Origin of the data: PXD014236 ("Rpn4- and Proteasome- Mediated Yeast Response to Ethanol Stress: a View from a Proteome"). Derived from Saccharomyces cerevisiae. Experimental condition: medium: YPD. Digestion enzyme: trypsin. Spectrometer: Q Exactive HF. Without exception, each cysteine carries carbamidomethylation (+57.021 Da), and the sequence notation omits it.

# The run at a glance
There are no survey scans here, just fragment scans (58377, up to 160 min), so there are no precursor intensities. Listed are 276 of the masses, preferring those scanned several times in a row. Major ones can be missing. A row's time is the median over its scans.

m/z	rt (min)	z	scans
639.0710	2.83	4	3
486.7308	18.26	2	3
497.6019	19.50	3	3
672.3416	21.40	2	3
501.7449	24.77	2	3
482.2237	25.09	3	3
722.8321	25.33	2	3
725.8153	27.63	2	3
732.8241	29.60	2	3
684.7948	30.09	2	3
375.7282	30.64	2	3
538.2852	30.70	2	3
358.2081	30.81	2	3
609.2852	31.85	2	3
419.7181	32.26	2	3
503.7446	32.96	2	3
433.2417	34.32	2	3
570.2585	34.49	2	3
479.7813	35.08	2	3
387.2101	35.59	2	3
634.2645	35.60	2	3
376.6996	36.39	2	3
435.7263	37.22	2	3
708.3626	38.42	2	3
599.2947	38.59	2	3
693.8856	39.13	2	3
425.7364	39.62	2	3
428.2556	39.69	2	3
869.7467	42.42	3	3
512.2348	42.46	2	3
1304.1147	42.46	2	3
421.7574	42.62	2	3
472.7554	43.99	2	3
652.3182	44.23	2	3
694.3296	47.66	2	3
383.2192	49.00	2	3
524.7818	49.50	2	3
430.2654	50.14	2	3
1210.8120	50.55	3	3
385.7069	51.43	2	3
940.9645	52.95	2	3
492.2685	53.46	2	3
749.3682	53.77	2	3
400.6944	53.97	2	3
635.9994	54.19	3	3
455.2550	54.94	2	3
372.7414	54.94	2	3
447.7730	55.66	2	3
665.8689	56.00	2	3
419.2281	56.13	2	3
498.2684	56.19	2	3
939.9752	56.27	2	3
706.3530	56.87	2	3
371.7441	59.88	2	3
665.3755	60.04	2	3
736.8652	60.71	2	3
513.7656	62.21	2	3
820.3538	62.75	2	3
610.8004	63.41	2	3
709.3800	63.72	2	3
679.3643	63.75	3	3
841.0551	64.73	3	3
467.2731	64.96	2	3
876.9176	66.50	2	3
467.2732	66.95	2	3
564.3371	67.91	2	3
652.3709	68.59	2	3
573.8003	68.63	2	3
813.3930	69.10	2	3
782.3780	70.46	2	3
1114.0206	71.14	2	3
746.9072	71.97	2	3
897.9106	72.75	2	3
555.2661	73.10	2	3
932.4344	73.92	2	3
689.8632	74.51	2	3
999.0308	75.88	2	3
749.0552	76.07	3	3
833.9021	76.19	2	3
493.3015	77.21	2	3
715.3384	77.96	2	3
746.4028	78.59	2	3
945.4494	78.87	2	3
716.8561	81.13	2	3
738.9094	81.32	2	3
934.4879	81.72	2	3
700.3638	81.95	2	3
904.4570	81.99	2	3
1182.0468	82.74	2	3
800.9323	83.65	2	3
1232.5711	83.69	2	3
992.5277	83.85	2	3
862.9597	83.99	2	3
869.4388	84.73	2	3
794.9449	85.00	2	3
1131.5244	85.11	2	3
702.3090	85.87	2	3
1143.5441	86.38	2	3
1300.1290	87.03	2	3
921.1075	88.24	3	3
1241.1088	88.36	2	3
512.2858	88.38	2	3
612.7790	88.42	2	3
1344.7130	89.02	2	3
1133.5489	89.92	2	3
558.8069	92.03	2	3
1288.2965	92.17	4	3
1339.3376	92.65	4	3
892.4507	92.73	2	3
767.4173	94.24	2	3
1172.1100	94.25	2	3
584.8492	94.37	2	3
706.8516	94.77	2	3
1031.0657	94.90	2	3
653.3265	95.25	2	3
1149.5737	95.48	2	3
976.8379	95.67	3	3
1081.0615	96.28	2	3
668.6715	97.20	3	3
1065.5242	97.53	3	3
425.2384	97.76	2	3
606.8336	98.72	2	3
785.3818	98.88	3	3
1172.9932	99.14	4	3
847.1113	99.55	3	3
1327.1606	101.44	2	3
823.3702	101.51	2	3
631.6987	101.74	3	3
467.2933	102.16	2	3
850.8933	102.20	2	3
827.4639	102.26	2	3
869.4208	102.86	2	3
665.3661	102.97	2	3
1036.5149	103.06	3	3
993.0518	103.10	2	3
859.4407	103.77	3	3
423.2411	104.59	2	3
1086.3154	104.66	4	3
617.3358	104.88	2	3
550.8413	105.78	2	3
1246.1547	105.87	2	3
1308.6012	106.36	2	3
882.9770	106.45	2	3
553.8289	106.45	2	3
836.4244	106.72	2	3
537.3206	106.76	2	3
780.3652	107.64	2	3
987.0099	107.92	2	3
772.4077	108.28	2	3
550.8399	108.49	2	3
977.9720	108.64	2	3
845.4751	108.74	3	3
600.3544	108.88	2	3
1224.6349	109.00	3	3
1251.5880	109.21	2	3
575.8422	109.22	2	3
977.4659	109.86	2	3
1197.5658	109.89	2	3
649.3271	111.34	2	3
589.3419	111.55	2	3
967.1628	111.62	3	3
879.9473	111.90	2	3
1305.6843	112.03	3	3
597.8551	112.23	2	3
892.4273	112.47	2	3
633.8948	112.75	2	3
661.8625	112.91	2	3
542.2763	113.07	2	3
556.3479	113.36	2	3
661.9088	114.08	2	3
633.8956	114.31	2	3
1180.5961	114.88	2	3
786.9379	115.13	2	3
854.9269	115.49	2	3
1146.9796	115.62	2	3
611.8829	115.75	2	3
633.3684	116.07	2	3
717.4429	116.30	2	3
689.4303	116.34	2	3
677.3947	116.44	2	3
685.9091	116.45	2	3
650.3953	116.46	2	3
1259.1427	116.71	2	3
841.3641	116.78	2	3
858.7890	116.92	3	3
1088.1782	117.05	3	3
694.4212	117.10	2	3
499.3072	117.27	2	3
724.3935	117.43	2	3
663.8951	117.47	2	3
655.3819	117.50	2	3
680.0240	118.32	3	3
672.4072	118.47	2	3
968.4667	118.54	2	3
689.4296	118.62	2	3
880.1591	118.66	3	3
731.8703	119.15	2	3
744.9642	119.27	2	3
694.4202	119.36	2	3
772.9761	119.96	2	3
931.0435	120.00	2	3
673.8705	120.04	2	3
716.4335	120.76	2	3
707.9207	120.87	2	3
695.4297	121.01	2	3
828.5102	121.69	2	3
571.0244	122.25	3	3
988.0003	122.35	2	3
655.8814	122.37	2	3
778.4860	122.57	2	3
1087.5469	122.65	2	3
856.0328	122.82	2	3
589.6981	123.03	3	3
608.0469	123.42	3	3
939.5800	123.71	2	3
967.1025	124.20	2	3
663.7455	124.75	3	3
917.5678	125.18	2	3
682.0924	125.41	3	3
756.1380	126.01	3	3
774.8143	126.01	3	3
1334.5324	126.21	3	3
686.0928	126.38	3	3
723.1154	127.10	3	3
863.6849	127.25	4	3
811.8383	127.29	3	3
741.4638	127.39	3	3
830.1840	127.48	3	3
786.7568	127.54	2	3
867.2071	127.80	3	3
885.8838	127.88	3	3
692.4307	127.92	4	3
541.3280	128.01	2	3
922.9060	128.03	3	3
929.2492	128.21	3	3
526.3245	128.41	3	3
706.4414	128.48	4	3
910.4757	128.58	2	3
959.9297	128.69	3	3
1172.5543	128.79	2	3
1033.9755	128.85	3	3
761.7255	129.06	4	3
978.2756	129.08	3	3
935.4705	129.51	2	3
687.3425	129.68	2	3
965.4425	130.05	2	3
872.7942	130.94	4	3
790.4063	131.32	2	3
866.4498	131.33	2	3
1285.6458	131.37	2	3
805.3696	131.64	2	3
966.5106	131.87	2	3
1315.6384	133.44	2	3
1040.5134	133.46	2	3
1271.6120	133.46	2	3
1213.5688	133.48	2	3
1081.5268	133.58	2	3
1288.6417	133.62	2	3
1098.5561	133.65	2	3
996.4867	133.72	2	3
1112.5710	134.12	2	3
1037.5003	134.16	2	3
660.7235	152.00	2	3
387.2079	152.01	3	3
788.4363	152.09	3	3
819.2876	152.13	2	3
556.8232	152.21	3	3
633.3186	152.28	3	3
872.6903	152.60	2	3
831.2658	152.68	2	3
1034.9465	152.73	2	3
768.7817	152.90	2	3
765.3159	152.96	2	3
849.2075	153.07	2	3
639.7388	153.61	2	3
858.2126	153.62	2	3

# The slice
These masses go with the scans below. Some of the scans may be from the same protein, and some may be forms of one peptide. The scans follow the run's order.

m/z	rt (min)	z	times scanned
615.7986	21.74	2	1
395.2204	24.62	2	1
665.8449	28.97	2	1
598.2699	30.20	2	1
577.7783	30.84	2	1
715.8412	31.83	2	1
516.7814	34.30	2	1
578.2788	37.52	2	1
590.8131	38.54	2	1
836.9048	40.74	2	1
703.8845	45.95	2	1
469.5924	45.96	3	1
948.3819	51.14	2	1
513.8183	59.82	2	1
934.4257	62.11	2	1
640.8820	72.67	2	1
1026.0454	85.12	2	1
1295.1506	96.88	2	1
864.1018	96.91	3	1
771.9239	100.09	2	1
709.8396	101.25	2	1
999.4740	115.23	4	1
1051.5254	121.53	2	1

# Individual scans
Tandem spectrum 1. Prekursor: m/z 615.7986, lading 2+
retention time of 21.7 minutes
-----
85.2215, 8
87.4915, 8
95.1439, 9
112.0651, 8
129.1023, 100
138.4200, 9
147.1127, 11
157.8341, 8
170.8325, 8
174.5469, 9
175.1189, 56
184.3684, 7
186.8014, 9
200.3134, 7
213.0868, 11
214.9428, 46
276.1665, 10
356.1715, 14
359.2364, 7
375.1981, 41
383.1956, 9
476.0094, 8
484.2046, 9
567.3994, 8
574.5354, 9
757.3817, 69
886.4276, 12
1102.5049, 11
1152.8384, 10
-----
Candidate: KTDEPVADAER (confidence 99%)
Assignments:
* 175.1189 = y1
* 375.1981 = y3
* 383.1956 = internal-PVAD
* 757.3817 = y7
* 886.4276 = y8
* 1102.5049 = y10

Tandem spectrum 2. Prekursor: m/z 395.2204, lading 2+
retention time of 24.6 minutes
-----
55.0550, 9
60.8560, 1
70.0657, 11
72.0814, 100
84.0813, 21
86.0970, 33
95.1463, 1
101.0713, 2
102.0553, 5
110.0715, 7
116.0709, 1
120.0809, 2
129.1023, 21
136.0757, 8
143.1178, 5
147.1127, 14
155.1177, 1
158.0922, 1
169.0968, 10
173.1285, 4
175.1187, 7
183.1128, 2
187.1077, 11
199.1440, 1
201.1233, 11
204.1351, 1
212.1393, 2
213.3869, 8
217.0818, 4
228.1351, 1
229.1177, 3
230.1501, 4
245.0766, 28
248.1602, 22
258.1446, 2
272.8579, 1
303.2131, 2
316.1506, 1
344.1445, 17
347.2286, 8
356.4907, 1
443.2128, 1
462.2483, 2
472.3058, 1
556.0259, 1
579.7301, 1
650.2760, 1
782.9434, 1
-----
Candidate: VDEVVTK (confidence 85%)
Assignments:
* 72.0814 = Imm-V
* 84.0813 = Imm-K-NH3
* 102.0553 = Imm-E
* 129.1023 = y1-H2O
* 147.1127 = y1
* 173.1285 = internal-VT-CO
* 183.1128 = internal-VT-H2O
* 187.1077 = a2
* 199.1440 = internal-VV
* 201.1233 = internal-VT
* 217.0818 = internal-DE-CO
* 229.1177 = internal-EV
* 230.1501 = y2-H2O
* 245.0766 = internal-DE
* 248.1602 = y2
* 316.1506 = a3
* 344.1445 = b3
* 347.2286 = y3
* 443.2128 = b4

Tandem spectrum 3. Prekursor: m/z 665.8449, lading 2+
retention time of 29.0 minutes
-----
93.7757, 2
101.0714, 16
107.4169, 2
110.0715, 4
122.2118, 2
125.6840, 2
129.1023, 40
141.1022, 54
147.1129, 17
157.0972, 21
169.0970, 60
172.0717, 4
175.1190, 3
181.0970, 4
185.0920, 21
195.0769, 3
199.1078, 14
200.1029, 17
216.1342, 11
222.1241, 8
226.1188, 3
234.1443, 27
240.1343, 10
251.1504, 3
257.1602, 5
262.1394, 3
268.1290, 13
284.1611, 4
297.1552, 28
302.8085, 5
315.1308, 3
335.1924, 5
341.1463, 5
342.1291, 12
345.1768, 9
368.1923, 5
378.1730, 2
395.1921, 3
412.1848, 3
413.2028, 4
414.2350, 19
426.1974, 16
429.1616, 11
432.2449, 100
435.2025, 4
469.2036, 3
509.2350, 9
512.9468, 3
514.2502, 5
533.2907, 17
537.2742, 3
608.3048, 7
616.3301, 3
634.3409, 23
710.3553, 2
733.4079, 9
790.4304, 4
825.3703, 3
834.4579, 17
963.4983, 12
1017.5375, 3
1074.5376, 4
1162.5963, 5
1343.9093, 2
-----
Candidate: APAQETVTTPTSK (confidence 99%)
Assignments:
* 101.0714 = Imm-Q
* 129.1023 = y1-H2O
* 141.1022 = a2
* 147.1129 = y1
* 169.0970 = b2
* 181.0970 = internal-TP-H2O
* 199.1078 = internal-TP
* 200.1029 = internal-AQ
* 216.1342 = y2-H2O
* 222.1241 = b3-H2O
* 234.1443 = y2
* 240.1343 = b3
* 297.1552 = internal-PAQ
* 335.1924 = y3
* 368.1923 = b4
* 414.2350 = y4-H2O
* 426.1974 = internal-PAQE
* 432.2449 = y4
* 533.2907 = y5
* 537.2742 = y10-H2O²⁺
* 616.3301 = y6-H2O
* 634.3409 = y6
* 733.4079 = y7
* 834.4579 = y8
* 963.4983 = y9
* 1074.5376 = y10-NH3
* 1162.5963 = y11

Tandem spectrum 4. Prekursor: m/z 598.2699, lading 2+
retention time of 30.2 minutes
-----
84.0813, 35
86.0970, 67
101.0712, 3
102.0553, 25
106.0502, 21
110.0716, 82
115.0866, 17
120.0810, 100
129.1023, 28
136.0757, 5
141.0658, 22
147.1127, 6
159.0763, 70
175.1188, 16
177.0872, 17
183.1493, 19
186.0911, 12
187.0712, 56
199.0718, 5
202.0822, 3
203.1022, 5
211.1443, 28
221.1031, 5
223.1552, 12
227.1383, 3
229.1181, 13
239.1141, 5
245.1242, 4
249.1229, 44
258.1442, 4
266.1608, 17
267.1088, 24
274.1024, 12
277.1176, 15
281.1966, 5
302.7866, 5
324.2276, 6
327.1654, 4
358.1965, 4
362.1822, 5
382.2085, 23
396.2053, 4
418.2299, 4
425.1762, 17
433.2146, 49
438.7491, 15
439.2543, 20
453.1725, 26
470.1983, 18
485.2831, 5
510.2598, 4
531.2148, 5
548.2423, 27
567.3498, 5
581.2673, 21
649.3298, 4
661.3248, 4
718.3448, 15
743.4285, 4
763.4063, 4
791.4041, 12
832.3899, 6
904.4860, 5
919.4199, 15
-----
Candidate: FESNGIDGNSR (confidence 99%)
Assignments:
* 86.0970 = Imm-L/I
* 102.0553 = Imm-E
* 120.0810 = Imm-F
* 175.1188 = y1
* 245.1242 = y2-NH3
* 249.1229 = a2
* 277.1176 = b2
* 433.2146 = y4
* 531.2148 = y5-NH3
* 548.2423 = y5
* 661.3248 = y6
* 718.3448 = y7
* 832.3899 = y8
* 919.4199 = y9

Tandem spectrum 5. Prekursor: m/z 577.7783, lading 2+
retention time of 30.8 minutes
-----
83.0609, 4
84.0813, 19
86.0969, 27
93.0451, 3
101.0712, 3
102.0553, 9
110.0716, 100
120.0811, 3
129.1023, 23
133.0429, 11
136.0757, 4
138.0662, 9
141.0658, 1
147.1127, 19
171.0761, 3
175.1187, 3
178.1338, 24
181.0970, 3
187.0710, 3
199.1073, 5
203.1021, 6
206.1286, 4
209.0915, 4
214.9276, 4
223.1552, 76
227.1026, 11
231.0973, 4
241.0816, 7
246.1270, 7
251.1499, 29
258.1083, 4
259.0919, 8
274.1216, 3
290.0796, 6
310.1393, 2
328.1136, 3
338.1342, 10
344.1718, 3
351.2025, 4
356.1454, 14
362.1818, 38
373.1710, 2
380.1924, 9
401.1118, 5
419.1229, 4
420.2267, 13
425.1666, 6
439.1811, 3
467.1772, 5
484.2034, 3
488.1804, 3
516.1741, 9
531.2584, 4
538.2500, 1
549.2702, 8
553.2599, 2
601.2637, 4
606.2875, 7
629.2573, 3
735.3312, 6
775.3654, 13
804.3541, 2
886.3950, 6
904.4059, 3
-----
Candidate: HIEPEECLK (confidence 99%)
Assignments:
* 84.0813 = Imm-K-NH3
* 86.0969 = Imm-L/I
* 102.0553 = Imm-E
* 110.0716 = Imm-H
* 129.1023 = y1-H2O
* 133.0429 = Imm-C(cam)
* 147.1127 = y1
* 199.1073 = internal-EP-CO
* 209.0915 = internal-EP-H2O
* 223.1552 = a2
* 227.1026 = internal-EP
* 231.0973 = internal-EE-CO
* 241.0816 = internal-EE-H2O
* 246.1270 = internal-CL-CO
* 251.1499 = b2
* 259.0919 = internal-EE
* 274.1216 = internal-CL
* 290.0796 = internal-EC
* 338.1342 = internal-EPE-H2O
* 356.1454 = internal-EPE
* 362.1818 = b3-H2O
* 380.1924 = b3
* 401.1118 = internal-EEC-H2O
* 419.1229 = internal-EEC
* 420.2267 = y3
* 439.1811 = b7-H2O²⁺
* 516.1741 = internal-PEEC
* 531.2584 = y4-H2O
* 549.2702 = y4
* 606.2875 = b5
* 629.2573 = internal-PEECL
* 735.3312 = b6
* 775.3654 = y6
* 886.3950 = y7-H2O
* 904.4059 = y7

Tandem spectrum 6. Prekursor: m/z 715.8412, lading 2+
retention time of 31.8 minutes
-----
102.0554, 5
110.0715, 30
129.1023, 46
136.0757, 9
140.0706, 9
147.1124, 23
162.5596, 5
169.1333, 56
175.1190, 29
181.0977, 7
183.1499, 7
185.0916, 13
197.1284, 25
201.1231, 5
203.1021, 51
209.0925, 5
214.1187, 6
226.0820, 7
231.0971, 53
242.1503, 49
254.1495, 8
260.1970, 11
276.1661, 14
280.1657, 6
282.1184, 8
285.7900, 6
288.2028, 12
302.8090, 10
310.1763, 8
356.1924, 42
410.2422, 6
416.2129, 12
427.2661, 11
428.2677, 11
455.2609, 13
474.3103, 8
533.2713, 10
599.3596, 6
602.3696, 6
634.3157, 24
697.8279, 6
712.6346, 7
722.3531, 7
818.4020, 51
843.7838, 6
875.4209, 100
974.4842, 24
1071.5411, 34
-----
Candidate: TEEPVGPSTGAETR (confidence 99%)
Assignments:
* 102.0554 = Imm-E
* 169.1333 = internal-PV-CO
* 175.1190 = y1
* 185.0916 = internal-PS
* 197.1284 = internal-PV
* 203.1021 = a2
* 231.0971 = b2
* 254.1495 = internal-PVG
* 276.1661 = y2
* 533.2713 = y5
* 634.3157 = y6
* 818.4020 = y8
* 875.4209 = y9
* 974.4842 = y10
* 1071.5411 = y11

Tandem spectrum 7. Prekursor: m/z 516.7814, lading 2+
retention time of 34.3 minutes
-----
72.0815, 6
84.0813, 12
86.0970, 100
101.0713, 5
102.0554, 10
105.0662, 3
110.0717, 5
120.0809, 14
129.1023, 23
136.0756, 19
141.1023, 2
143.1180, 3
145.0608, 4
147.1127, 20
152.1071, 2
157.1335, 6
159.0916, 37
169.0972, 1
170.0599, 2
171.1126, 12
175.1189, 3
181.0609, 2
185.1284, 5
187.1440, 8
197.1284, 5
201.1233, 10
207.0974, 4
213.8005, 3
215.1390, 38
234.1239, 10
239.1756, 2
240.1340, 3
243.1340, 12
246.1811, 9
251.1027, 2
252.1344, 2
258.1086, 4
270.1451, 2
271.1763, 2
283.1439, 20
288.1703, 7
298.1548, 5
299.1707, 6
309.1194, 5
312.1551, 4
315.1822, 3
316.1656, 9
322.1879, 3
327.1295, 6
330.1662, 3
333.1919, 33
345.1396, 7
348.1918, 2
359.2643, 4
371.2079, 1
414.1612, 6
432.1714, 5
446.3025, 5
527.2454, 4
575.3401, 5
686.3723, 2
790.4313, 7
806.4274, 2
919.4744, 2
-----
Candidate: LESQESLVK (confidence 99%)
Assignments:
* 72.0815 = Imm-V
* 84.0813 = Imm-K-NH3
* 86.0970 = Imm-L/I
* 101.0713 = Imm-Q
* 102.0554 = Imm-E
* 129.1023 = y1-H2O
* 147.1127 = y1
* 215.1390 = a2
* 243.1340 = b2
* 246.1811 = y2
* 288.1703 = y5²⁺
* 312.1551 = b3-H2O
* 327.1295 = internal-ESQ-H2O
* 330.1662 = b3
* 345.1396 = internal-ESQ
* 359.2643 = y3
* 432.1714 = internal-SQES
* 575.3401 = y5
* 686.3723 = y6-NH3
* 790.4313 = y7
* 919.4744 = y8

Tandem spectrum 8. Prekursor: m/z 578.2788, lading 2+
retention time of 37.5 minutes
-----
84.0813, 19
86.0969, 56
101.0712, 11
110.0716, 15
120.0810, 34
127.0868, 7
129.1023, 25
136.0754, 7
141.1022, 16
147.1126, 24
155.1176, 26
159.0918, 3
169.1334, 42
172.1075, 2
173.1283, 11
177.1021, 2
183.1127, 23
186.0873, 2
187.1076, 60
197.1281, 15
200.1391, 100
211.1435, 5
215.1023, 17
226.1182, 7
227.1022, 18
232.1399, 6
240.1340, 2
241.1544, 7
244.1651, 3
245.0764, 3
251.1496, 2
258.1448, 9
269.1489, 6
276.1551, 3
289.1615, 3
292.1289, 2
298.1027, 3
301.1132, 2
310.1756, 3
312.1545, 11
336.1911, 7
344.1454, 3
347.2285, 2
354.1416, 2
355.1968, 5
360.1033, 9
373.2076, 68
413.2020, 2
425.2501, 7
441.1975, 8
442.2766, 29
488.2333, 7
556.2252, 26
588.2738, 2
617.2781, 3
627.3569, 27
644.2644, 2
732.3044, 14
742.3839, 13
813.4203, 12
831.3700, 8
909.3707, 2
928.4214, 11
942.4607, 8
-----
Candidate: NIPVDEDPEK (confidence 99%)
Assignments:
* 84.0813 = Imm-K-NH3
* 86.0969 = Imm-L/I
* 129.1023 = y1-H2O
* 147.1126 = y1
* 200.1391 = a2
* 258.1448 = y2-H2O
* 276.1551 = y2
* 312.1545 = internal-PVD
* 344.1454 = internal-VDE
* 355.1968 = y3-H2O
* 360.1033 = internal-DED
* 373.2076 = y3
* 441.1975 = internal-PVDE
* 488.2333 = y4
* 556.2252 = internal-PVDED
* 617.2781 = y5
* 732.3044 = y6
* 831.3700 = y7
* 928.4214 = y8

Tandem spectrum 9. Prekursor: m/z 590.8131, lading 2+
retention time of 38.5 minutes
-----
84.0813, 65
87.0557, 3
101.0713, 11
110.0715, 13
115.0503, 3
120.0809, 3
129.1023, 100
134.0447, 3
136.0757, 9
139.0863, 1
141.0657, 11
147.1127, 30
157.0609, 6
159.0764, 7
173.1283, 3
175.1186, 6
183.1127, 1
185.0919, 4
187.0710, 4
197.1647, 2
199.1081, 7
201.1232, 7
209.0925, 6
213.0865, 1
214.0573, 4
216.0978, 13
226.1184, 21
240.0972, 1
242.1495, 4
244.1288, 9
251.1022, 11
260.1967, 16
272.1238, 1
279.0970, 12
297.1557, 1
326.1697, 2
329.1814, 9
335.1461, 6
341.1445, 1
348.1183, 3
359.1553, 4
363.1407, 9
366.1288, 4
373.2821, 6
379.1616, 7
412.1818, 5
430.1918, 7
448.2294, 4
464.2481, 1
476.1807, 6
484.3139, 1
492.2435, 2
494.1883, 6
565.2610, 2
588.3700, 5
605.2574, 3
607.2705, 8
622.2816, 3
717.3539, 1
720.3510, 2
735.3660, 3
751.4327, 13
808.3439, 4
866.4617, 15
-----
Candidate: ADKDYSQILK (confidence 99%)
Assignments:
* 84.0813 = Imm-K-NH3
* 101.0713 = Imm-Q
* 129.1023 = y1-H2O
* 136.0757 = Imm-Y
* 147.1127 = y1
* 159.0764 = a2
* 187.0710 = b2
* 260.1967 = y2
* 297.1557 = b3-H2O
* 329.1814 = internal-SQI
* 348.1183 = internal-DYS-H2O
* 359.1553 = internal-DKD
* 366.1288 = internal-DYS
* 373.2821 = y3
* 379.1616 = internal-YSQ
* 412.1818 = b4-H2O
* 430.1918 = b4
* 484.3139 = y4-NH3
* 492.2435 = internal-YSQI
* 494.1883 = internal-DYSQ
* 588.3700 = y5
* 751.4327 = y6
* 808.3439 = b7
* 866.4617 = y7

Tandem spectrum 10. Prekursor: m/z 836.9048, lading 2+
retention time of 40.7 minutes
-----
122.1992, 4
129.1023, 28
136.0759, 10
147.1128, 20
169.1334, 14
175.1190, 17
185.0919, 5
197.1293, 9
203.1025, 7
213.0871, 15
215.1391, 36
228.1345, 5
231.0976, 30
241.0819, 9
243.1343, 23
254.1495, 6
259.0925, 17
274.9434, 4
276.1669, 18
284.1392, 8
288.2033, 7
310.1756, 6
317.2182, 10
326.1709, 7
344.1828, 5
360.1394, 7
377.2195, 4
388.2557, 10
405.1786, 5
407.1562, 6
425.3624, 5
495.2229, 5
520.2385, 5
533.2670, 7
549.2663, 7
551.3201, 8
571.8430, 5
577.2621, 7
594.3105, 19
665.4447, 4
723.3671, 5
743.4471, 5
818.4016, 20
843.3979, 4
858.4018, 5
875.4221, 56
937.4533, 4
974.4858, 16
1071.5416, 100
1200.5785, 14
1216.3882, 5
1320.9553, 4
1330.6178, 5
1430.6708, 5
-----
Relative to scan 6, the neutral mass is about 242.13 Da heavier. Shared peaks include scan 6's y1, y2, y5, y8, y9, y10 and y11.
Candidate: IETEEPVGPSTGAETR (confidence 99%)
Assignments:
* 169.1334 = internal-PV-CO
* 175.1190 = y1
* 185.0919 = internal-PS
* 197.1293 = internal-PV
* 203.1025 = internal-ET-CO
* 213.0871 = internal-ET-H2O
* 215.1391 = a2
* 231.0976 = internal-ET
* 241.0819 = internal-EE-H2O
* 243.1343 = b2
* 254.1495 = internal-PVG
* 259.0925 = internal-EE
* 276.1669 = y2
* 326.1709 = b3-H2O
* 344.1828 = b3
* 360.1394 = internal-ETE
* 533.2670 = y5
* 818.4016 = y8
* 858.4018 = y9-NH3
* 875.4221 = y9
* 974.4858 = y10
* 1071.5416 = y11
* 1200.5785 = y12
* 1430.6708 = y14

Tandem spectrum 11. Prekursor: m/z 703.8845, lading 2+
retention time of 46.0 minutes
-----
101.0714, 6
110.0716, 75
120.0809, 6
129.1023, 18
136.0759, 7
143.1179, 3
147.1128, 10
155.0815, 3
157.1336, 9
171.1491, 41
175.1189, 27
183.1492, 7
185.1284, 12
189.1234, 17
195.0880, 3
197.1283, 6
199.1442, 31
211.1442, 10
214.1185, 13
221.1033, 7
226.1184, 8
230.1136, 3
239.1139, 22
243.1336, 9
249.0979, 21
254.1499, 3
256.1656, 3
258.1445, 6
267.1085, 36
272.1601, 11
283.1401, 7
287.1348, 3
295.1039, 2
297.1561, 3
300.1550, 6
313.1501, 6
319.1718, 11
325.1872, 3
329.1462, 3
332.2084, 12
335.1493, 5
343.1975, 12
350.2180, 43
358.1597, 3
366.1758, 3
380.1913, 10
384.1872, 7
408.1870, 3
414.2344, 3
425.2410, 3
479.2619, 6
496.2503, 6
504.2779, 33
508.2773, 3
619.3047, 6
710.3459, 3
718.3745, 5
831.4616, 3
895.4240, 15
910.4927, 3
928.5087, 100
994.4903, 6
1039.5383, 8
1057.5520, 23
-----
Candidate: VLHEPIVDTVER (confidence 99%)
Assignments:
* 110.0716 = Imm-H
* 175.1189 = y1
* 183.1492 = internal-PI-CO
* 211.1442 = internal-PI
* 239.1139 = internal-HE-CO
* 249.0979 = internal-HE-H2O
* 267.1085 = internal-HE
* 287.1348 = y2-NH3
* 332.2084 = b3-H2O
* 350.2180 = b3
* 380.1913 = internal-LHE
* 425.2410 = internal-PIVD
* 479.2619 = b4
* 504.2779 = y4
* 619.3047 = y5
* 718.3745 = y6
* 831.4616 = y7
* 910.4927 = y8-H2O
* 928.5087 = y8
* 1039.5383 = y9-H2O
* 1057.5520 = y9

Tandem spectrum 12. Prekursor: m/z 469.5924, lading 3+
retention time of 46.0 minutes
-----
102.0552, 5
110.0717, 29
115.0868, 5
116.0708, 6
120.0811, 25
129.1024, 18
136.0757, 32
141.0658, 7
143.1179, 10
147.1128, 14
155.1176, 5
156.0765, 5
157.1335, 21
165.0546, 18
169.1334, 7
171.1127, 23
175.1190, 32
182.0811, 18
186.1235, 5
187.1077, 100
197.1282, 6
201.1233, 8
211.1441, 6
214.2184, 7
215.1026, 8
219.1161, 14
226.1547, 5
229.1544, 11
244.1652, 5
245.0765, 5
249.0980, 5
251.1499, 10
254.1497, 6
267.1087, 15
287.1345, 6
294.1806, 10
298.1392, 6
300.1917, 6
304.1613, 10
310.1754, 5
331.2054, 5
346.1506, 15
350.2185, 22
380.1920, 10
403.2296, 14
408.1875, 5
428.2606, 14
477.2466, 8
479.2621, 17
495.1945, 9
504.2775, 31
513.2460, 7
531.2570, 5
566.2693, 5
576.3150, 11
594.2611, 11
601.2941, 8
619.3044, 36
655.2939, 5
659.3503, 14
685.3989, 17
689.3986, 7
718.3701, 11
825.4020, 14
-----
Same neutral mass as scan 11, at another charge and at about the same time. Recurring here: that scan's b3, b4, y1, y4, y5 and y6.
Candidate: VLHEPIVDTVER (confidence 99%)
Assignments:
* 102.0552 = Imm-E
* 110.0717 = Imm-H
* 175.1190 = y1
* 287.1345 = y2-NH3
* 304.1613 = y2
* 350.2185 = b3
* 380.1920 = internal-LHE
* 403.2296 = y3
* 477.2466 = internal-LHEP
* 479.2621 = b4
* 504.2775 = y4
* 576.3150 = b5
* 601.2941 = y5-H2O
* 619.3044 = y5
* 689.3986 = b6
* 718.3701 = y6

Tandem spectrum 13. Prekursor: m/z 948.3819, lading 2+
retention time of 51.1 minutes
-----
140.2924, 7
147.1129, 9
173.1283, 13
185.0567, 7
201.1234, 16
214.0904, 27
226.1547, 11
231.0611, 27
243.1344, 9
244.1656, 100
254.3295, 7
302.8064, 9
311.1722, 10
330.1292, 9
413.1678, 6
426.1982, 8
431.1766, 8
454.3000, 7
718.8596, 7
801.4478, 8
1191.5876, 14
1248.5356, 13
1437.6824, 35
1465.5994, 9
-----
Candidate: DDVTGCDDCSETSPIPK (confidence 90%)
Assignments:
* 147.1129 = y1
* 173.1283 = internal-VT-CO
* 201.1234 = internal-VT
* 226.1547 = y2-H2O
* 231.0611 = b2
* 244.1656 = y2
* 330.1292 = b3
* 413.1678 = b4-H2O
* 431.1766 = b4
* 454.3000 = y4
* 1248.5356 = y11
* 1465.5994 = y13

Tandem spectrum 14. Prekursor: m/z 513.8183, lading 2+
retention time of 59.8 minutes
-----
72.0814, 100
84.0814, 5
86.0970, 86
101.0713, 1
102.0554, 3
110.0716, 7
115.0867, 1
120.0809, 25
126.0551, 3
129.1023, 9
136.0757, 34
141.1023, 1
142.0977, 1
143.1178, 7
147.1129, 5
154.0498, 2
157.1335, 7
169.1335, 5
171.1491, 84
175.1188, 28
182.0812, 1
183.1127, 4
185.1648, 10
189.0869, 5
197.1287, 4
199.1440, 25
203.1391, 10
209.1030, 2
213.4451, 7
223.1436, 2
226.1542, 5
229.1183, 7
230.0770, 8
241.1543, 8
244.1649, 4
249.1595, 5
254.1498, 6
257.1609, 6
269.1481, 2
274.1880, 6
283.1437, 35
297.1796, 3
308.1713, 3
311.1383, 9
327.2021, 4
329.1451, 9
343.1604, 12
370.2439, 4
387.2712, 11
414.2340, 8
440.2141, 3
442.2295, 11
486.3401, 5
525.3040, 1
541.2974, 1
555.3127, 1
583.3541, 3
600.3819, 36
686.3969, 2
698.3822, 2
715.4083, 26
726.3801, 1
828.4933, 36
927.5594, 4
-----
Candidate: VVLDNVIVR (confidence 99%)
Assignments:
* 72.0814 = Imm-V
* 86.0970 = Imm-L/I
* 171.1491 = a2
* 175.1188 = y1
* 199.1440 = b2
* 229.1183 = internal-LD
* 230.0770 = internal-DN
* 257.1609 = y2-NH3
* 274.1880 = y2
* 327.2021 = internal-NVI
* 329.1451 = internal-DNV
* 343.1604 = internal-LDN
* 370.2439 = y3-NH3
* 387.2712 = y3
* 442.2295 = internal-VLDN
* 486.3401 = y4
* 541.2974 = b5
* 583.3541 = y5-NH3
* 600.3819 = y5
* 698.3822 = y6-NH3
* 715.4083 = y6
* 828.4933 = y7
* 927.5594 = y8

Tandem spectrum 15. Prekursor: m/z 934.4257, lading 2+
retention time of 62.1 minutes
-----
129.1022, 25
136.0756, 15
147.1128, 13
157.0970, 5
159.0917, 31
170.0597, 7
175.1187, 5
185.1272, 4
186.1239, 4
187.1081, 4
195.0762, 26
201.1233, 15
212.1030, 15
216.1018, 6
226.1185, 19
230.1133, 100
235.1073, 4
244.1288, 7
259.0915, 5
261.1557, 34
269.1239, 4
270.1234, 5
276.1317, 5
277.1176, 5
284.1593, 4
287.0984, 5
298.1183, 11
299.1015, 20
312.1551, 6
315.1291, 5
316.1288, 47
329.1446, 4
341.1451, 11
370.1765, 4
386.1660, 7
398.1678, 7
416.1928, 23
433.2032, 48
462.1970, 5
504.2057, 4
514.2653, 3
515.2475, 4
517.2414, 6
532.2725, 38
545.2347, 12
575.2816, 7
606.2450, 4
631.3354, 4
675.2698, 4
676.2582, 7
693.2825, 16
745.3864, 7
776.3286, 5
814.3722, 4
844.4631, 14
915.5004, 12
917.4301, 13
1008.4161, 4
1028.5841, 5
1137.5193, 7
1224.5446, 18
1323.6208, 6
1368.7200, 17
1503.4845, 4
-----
Candidate: TQWEVSGYGDNVVGDNK (confidence 99%)
Assignments:
* 129.1022 = y1-H2O
* 136.0756 = Imm-Y
* 147.1128 = y1
* 157.0970 = internal-VG
* 159.0917 = Imm-W
* 187.1081 = internal-VS
* 212.1030 = b2-H2O
* 230.1133 = b2
* 244.1288 = y2-NH3
* 261.1557 = y2
* 287.0984 = internal-GDN
* 298.1183 = internal-WE-H2O
* 316.1288 = internal-WE
* 329.1446 = internal-DNV
* 386.1660 = internal-GDNV
* 416.1928 = b3
* 433.2032 = y4
* 514.2653 = y5-H2O
* 515.2475 = y5-NH3
* 517.2414 = a4
* 532.2725 = y5
* 545.2347 = b4
* 631.3354 = y6
* 745.3864 = y7
* 917.4301 = y9
* 1137.5193 = y11
* 1224.5446 = y12
* 1323.6208 = y13

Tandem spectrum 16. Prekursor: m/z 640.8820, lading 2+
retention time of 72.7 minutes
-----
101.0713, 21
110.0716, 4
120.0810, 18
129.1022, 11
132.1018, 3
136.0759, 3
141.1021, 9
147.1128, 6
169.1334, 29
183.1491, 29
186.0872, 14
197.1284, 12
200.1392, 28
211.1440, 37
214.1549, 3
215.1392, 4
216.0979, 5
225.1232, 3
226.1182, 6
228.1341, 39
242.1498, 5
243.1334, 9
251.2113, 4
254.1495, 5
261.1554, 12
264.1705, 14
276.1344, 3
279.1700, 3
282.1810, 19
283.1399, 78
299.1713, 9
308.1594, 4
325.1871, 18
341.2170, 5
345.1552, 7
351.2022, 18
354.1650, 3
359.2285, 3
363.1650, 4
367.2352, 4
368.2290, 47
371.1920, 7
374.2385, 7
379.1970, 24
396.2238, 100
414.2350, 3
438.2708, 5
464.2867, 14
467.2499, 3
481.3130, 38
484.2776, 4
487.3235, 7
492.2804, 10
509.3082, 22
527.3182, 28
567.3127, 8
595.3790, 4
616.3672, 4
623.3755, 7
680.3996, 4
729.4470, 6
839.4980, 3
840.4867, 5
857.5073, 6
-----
Candidate: LNPVQLELLNK (confidence 99%)
Assignments:
* 101.0713 = Imm-Q
* 129.1022 = y1-H2O
* 147.1128 = y1
* 200.1392 = a2
* 228.1341 = b2
* 261.1554 = y2
* 308.1594 = b3-NH3
* 325.1871 = b3
* 374.2385 = y3
* 487.3235 = y4
* 527.3182 = y9²⁺
* 616.3672 = y5
* 729.4470 = y6
* 839.4980 = y7-H2O
* 840.4867 = y7-NH3
* 857.5073 = y7

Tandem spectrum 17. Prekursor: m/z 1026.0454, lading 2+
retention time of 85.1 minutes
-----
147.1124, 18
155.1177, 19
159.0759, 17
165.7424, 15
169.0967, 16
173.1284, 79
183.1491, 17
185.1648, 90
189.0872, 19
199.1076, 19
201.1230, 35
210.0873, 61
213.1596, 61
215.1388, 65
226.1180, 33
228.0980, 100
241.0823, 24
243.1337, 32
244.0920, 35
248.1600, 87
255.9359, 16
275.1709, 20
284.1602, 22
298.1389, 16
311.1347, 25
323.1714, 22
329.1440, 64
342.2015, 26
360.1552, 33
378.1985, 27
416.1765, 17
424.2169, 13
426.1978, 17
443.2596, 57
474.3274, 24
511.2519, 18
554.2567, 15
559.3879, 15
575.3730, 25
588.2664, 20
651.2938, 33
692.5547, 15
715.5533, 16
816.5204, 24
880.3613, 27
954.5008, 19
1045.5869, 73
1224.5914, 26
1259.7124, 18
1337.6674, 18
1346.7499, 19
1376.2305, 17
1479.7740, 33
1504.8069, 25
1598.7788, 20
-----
Candidate: ASSITSGTSTINDLQTLITK (confidence 99%)
Assignments:
* 147.1124 = y1
* 159.0759 = b2
* 228.0980 = b3-H2O
* 248.1600 = y2
* 474.3274 = y4
* 575.3730 = y5
* 816.5204 = y7
* 1045.5869 = y9
* 1259.7124 = y11
* 1346.7499 = y12
* 1504.8069 = y14

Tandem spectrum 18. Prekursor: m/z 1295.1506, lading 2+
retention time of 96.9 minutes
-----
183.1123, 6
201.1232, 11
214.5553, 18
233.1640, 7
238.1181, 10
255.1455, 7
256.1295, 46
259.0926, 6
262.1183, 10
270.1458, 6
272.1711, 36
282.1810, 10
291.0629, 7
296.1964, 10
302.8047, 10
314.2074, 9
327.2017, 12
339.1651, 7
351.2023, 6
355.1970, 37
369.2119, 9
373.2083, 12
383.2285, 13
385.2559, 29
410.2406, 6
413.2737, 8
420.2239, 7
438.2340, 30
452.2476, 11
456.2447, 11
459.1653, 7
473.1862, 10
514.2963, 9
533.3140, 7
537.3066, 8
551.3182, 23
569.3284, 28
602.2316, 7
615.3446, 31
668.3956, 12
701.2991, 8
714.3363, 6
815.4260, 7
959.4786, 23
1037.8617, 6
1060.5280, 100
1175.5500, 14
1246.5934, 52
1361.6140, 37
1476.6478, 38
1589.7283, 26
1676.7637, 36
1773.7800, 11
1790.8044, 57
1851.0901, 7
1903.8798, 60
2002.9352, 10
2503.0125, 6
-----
Candidate: VSSVITVLNSIDDADTGSAETELPR (confidence 99%)
Assignments:
* 183.1123 = internal-TV-H2O
* 201.1232 = internal-TV
* 255.1455 = y2-NH3
* 256.1295 = b3-H2O
* 272.1711 = y2
* 296.1964 = internal-VIT-H2O
* 314.2074 = internal-VIT
* 327.2017 = internal-VLN
* 355.1970 = b4-H2O
* 373.2083 = b4
* 385.2559 = y3
* 413.2737 = internal-VITV
* 514.2963 = y4
* 569.3284 = b6-H2O
* 615.3446 = y5
* 668.3956 = b7-H2O
* 815.4260 = y7
* 959.4786 = y9
* 1060.5280 = y10
* 1175.5500 = y11
* 1246.5934 = y12
* 1361.6140 = y13
* 1476.6478 = y14
* 1589.7283 = y15
* 1676.7637 = y16
* 1773.7800 = y17-NH3
* 1790.8044 = y17
* 1903.8798 = y18
* 2002.9352 = y19

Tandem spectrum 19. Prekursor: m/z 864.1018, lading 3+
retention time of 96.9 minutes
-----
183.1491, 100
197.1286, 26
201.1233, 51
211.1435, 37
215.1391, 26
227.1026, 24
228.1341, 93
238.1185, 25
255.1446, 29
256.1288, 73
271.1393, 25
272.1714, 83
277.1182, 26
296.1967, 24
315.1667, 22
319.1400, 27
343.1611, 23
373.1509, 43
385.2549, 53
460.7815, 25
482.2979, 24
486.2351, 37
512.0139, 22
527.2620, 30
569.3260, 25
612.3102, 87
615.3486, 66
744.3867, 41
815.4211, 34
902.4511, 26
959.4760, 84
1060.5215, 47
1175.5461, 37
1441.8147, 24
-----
Candidate: VSSVITVLNSIDDADTGSAETELPR at M+1 (confidence 90%)
Assignments:
* 183.1491 = internal-LP-CO
* 197.1286 = internal-IT-H2O
* 201.1233 = internal-TV
* 211.1435 = internal-LP
* 215.1391 = internal-IT
* 228.1341 = internal-LN
* 255.1446 = y2-NH3
* 256.1288 = b3-H2O
* 272.1714 = y2
* 315.1667 = internal-LNS
* 385.2549 = y3
* 569.3260 = b6-H2O
* 615.3486 = y5
* 744.3867 = y6
* 815.4211 = y7
* 902.4511 = y8
* 959.4760 = y9
* 1060.5215 = y10
* 1175.5461 = y11

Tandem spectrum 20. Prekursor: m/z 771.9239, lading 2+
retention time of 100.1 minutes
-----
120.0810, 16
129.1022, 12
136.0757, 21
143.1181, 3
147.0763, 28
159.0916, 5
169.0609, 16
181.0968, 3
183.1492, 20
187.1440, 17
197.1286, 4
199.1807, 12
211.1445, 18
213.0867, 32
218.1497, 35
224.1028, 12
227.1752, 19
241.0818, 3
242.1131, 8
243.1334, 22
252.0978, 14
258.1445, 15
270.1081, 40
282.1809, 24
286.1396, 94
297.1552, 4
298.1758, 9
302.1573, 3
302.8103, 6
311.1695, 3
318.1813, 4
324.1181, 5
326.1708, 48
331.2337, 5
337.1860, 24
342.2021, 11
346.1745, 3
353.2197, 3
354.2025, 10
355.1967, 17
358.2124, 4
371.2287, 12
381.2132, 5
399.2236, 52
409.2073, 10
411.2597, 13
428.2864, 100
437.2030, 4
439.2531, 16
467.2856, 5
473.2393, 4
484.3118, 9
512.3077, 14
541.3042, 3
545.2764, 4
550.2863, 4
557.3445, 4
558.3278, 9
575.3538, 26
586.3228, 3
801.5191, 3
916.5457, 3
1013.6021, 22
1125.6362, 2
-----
Candidate: EGTLEPDLLFPLAK (confidence 99%)
Assignments:
* 120.0810 = Imm-F
* 129.1022 = y1-H2O
* 169.0609 = b2-H2O
* 218.1497 = y2
* 270.1081 = b3-H2O
* 282.1809 = internal-PLA
* 326.1708 = internal-PDL
* 331.2337 = y3
* 342.2021 = internal-DLL
* 358.2124 = internal-LFP
* 411.2597 = y4-NH3
* 428.2864 = y4
* 439.2531 = internal-PDLL
* 558.3278 = y5-NH3
* 575.3538 = y5
* 586.3228 = internal-PDLLF
* 801.5191 = y7
* 916.5457 = y8
* 1013.6021 = y9

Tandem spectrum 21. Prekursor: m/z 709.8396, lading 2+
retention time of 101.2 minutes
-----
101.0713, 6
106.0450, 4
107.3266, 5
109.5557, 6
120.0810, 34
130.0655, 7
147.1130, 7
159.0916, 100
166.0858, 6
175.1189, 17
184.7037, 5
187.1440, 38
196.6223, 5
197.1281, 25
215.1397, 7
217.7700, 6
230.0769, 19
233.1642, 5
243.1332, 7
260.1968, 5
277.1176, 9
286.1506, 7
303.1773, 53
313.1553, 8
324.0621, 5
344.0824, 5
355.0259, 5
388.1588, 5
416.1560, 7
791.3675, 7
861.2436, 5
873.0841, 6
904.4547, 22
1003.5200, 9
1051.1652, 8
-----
Candidate: DNWVIEIMDQR (confidence 99%)
Assignments:
* 101.0713 = Imm-Q
* 159.0916 = Imm-W
* 175.1189 = y1
* 215.1397 = internal-IE-CO
* 230.0769 = b2
* 243.1332 = internal-IE
* 286.1506 = y2-NH3
* 303.1773 = y2
* 388.1588 = a3
* 416.1560 = b3
* 791.3675 = y6
* 904.4547 = y7
* 1003.5200 = y8

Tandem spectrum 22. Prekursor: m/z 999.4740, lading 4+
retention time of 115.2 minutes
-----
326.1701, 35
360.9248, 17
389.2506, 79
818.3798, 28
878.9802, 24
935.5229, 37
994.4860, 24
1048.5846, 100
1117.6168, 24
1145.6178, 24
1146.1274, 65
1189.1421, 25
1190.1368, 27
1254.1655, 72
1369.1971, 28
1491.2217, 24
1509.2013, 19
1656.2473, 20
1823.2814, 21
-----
Candidate: DQPIDTDDIDEDDESGHNIILN[Deamidated]IISQLRPGCDLTR at M+1 (confidence 50%); DQPIDTDDIDEDDESGHNIILNIISQLRPGCDLTR at M+2 (confidence 25%); DQPIDTDDIDEDDESGHNIILNIISQ[Deamidated]LRPGCDLTR at M+1 (confidence 10%)
The extra dalton could be deamidation or an isotope peak.
Assignments, assuming the first:
* 389.2506 = y3
* 818.3798 = y7
* 878.9802 = y15²⁺
* 935.5229 = y16²⁺
* 994.4860 = y26³⁺
* 1117.6168 = y19²⁺
* 1146.1274 = y20²⁺
* 1254.1655 = y22²⁺
* 1369.1971 = y24²⁺
* 1491.2217 = y26²⁺

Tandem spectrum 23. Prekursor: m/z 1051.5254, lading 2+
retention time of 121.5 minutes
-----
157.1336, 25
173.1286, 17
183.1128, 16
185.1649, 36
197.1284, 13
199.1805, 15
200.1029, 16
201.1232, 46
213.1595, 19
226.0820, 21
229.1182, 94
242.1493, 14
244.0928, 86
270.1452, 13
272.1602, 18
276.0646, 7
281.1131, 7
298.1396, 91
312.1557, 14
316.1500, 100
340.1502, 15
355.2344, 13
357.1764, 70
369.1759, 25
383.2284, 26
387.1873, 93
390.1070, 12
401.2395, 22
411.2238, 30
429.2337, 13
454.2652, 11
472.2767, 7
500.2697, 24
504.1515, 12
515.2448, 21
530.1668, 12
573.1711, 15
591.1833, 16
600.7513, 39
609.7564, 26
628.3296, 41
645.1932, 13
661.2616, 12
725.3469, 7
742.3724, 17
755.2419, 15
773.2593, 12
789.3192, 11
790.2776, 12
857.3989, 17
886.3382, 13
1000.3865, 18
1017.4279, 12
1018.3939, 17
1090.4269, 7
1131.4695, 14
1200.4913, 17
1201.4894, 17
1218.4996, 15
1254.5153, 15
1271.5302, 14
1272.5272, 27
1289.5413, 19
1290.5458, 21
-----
Candidate: IDSLAQNDCNSALDQLLVL (confidence 99%)
Assignments:
* 200.1029 = internal-AQ
* 201.1232 = a2
* 213.1595 = y2-H2O
* 229.1182 = b2
* 242.1493 = internal-QL
* 244.0928 = internal-DQ
* 272.1602 = internal-SLA
* 276.0646 = internal-DC
* 298.1396 = b3-H2O
* 316.1500 = b3
* 355.2344 = internal-QLL
* 357.1764 = internal-LDQ
* 387.1873 = internal-DSLA
* 390.1070 = internal-NDC
* 401.2395 = a4
* 411.2238 = b4-H2O
* 429.2337 = b4
* 472.2767 = a5
* 500.2697 = b5
* 504.1515 = internal-NDCN
* 628.3296 = b6
* 725.3469 = b7-NH3
* 742.3724 = b7
* 857.3989 = b8
* 1017.4279 = b9
* 1131.4695 = b10
* 1200.4913 = b11-H2O
* 1201.4894 = b11-H2O+i
* 1218.4996 = b11
* 1271.5302 = b12-H2O
* 1289.5413 = b12
* 1290.5458 = b12+i

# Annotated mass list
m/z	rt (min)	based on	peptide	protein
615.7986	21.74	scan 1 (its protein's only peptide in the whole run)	KTDEPVADAER	NAF1 (rests on one peptide)
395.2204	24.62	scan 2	VDEVVTK	AAH1
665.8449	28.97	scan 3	APAQETVTTPTSK	STE20
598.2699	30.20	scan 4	FESNGIDGNSR	HMT1
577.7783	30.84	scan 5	HIEPEECLK	AAH1
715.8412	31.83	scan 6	TEEPVGPSTGAETR	HEH2
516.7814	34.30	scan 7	LESQESLVK	RPN5
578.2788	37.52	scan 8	NIPVDEDPEK	OSH6
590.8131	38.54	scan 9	ADKDYSQILK	RPN5
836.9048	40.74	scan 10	IETEEPVGPSTGAETR	HEH2
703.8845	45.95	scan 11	VLHEPIVDTVER	HMT1
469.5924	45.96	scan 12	VLHEPIVDTVER	HMT1
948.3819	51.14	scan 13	DDVTGCDDCSETSPIPK	YGR266W
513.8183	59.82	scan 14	VVLDNVIVR	MEX67
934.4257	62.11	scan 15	TQWEVSGYGDNVVGDNK	PMT2
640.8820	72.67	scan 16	LNPVQLELLNK	MEX67
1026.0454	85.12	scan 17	ASSITSGTSTINDLQTLITK	IVY1
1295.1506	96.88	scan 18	VSSVITVLNSIDDADTGSAETELPR	IES5
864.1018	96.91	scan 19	VSSVITVLNSIDDADTGSAETELPR at M+1	IES5
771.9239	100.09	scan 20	EGTLEPDLLFPLAK	AAH1
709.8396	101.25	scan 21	DNWVIEIMDQR	PMT2
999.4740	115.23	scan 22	DQPIDTDDIDEDDESGHNIILN[Deamidated]IISQLRPGCDLTR at M+1 (uncertain)	OSH6
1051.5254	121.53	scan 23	IDSLAQNDCNSALDQLLVL	RPN5

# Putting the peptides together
- Scans 2, 5 and 20: 3 peptides of Adenine deaminase (AAH1, P53909). These scans cover residues 20-33, 146-154 and 338-344 of its 347 residues.
- Scans 4, 11 and 12: 2 peptides of Protein arginine N-methyltransferase 1 (HMT1, P38074). These scans cover residues 201-212 and 327-337 of its 348 residues.
- Scans 6 and 10: 2 peptides of Inner nuclear membrane protein HEH2 (HEH2, Q03281). These scans cover residues 225-240 of its 663 residues.
- Scans 7, 9 and 23: 3 peptides of 26S proteasome regulatory subunit RPN5 (RPN5, Q12250). These scans cover residues 9-18, 24-42 and 293-301 of its 445 residues.
- Scans 8 and 22: 2 peptides of Oxysterol-binding protein homolog 6 (OSH6, Q02201). These scans cover residues 32-66 and 393-402 of its 448 residues.
- Scans 14 and 16: 2 peptides of mRNA export factor MEX67 (MEX67, Q99257). These scans cover residues 244-252 and 544-554 of its 599 residues.
- Scans 15 and 21: 2 peptides of Dolichyl-phosphate-mannose--protein mannosyltransferase 2 (PMT2, P31382). These scans cover residues 439-466 of its 759 residues.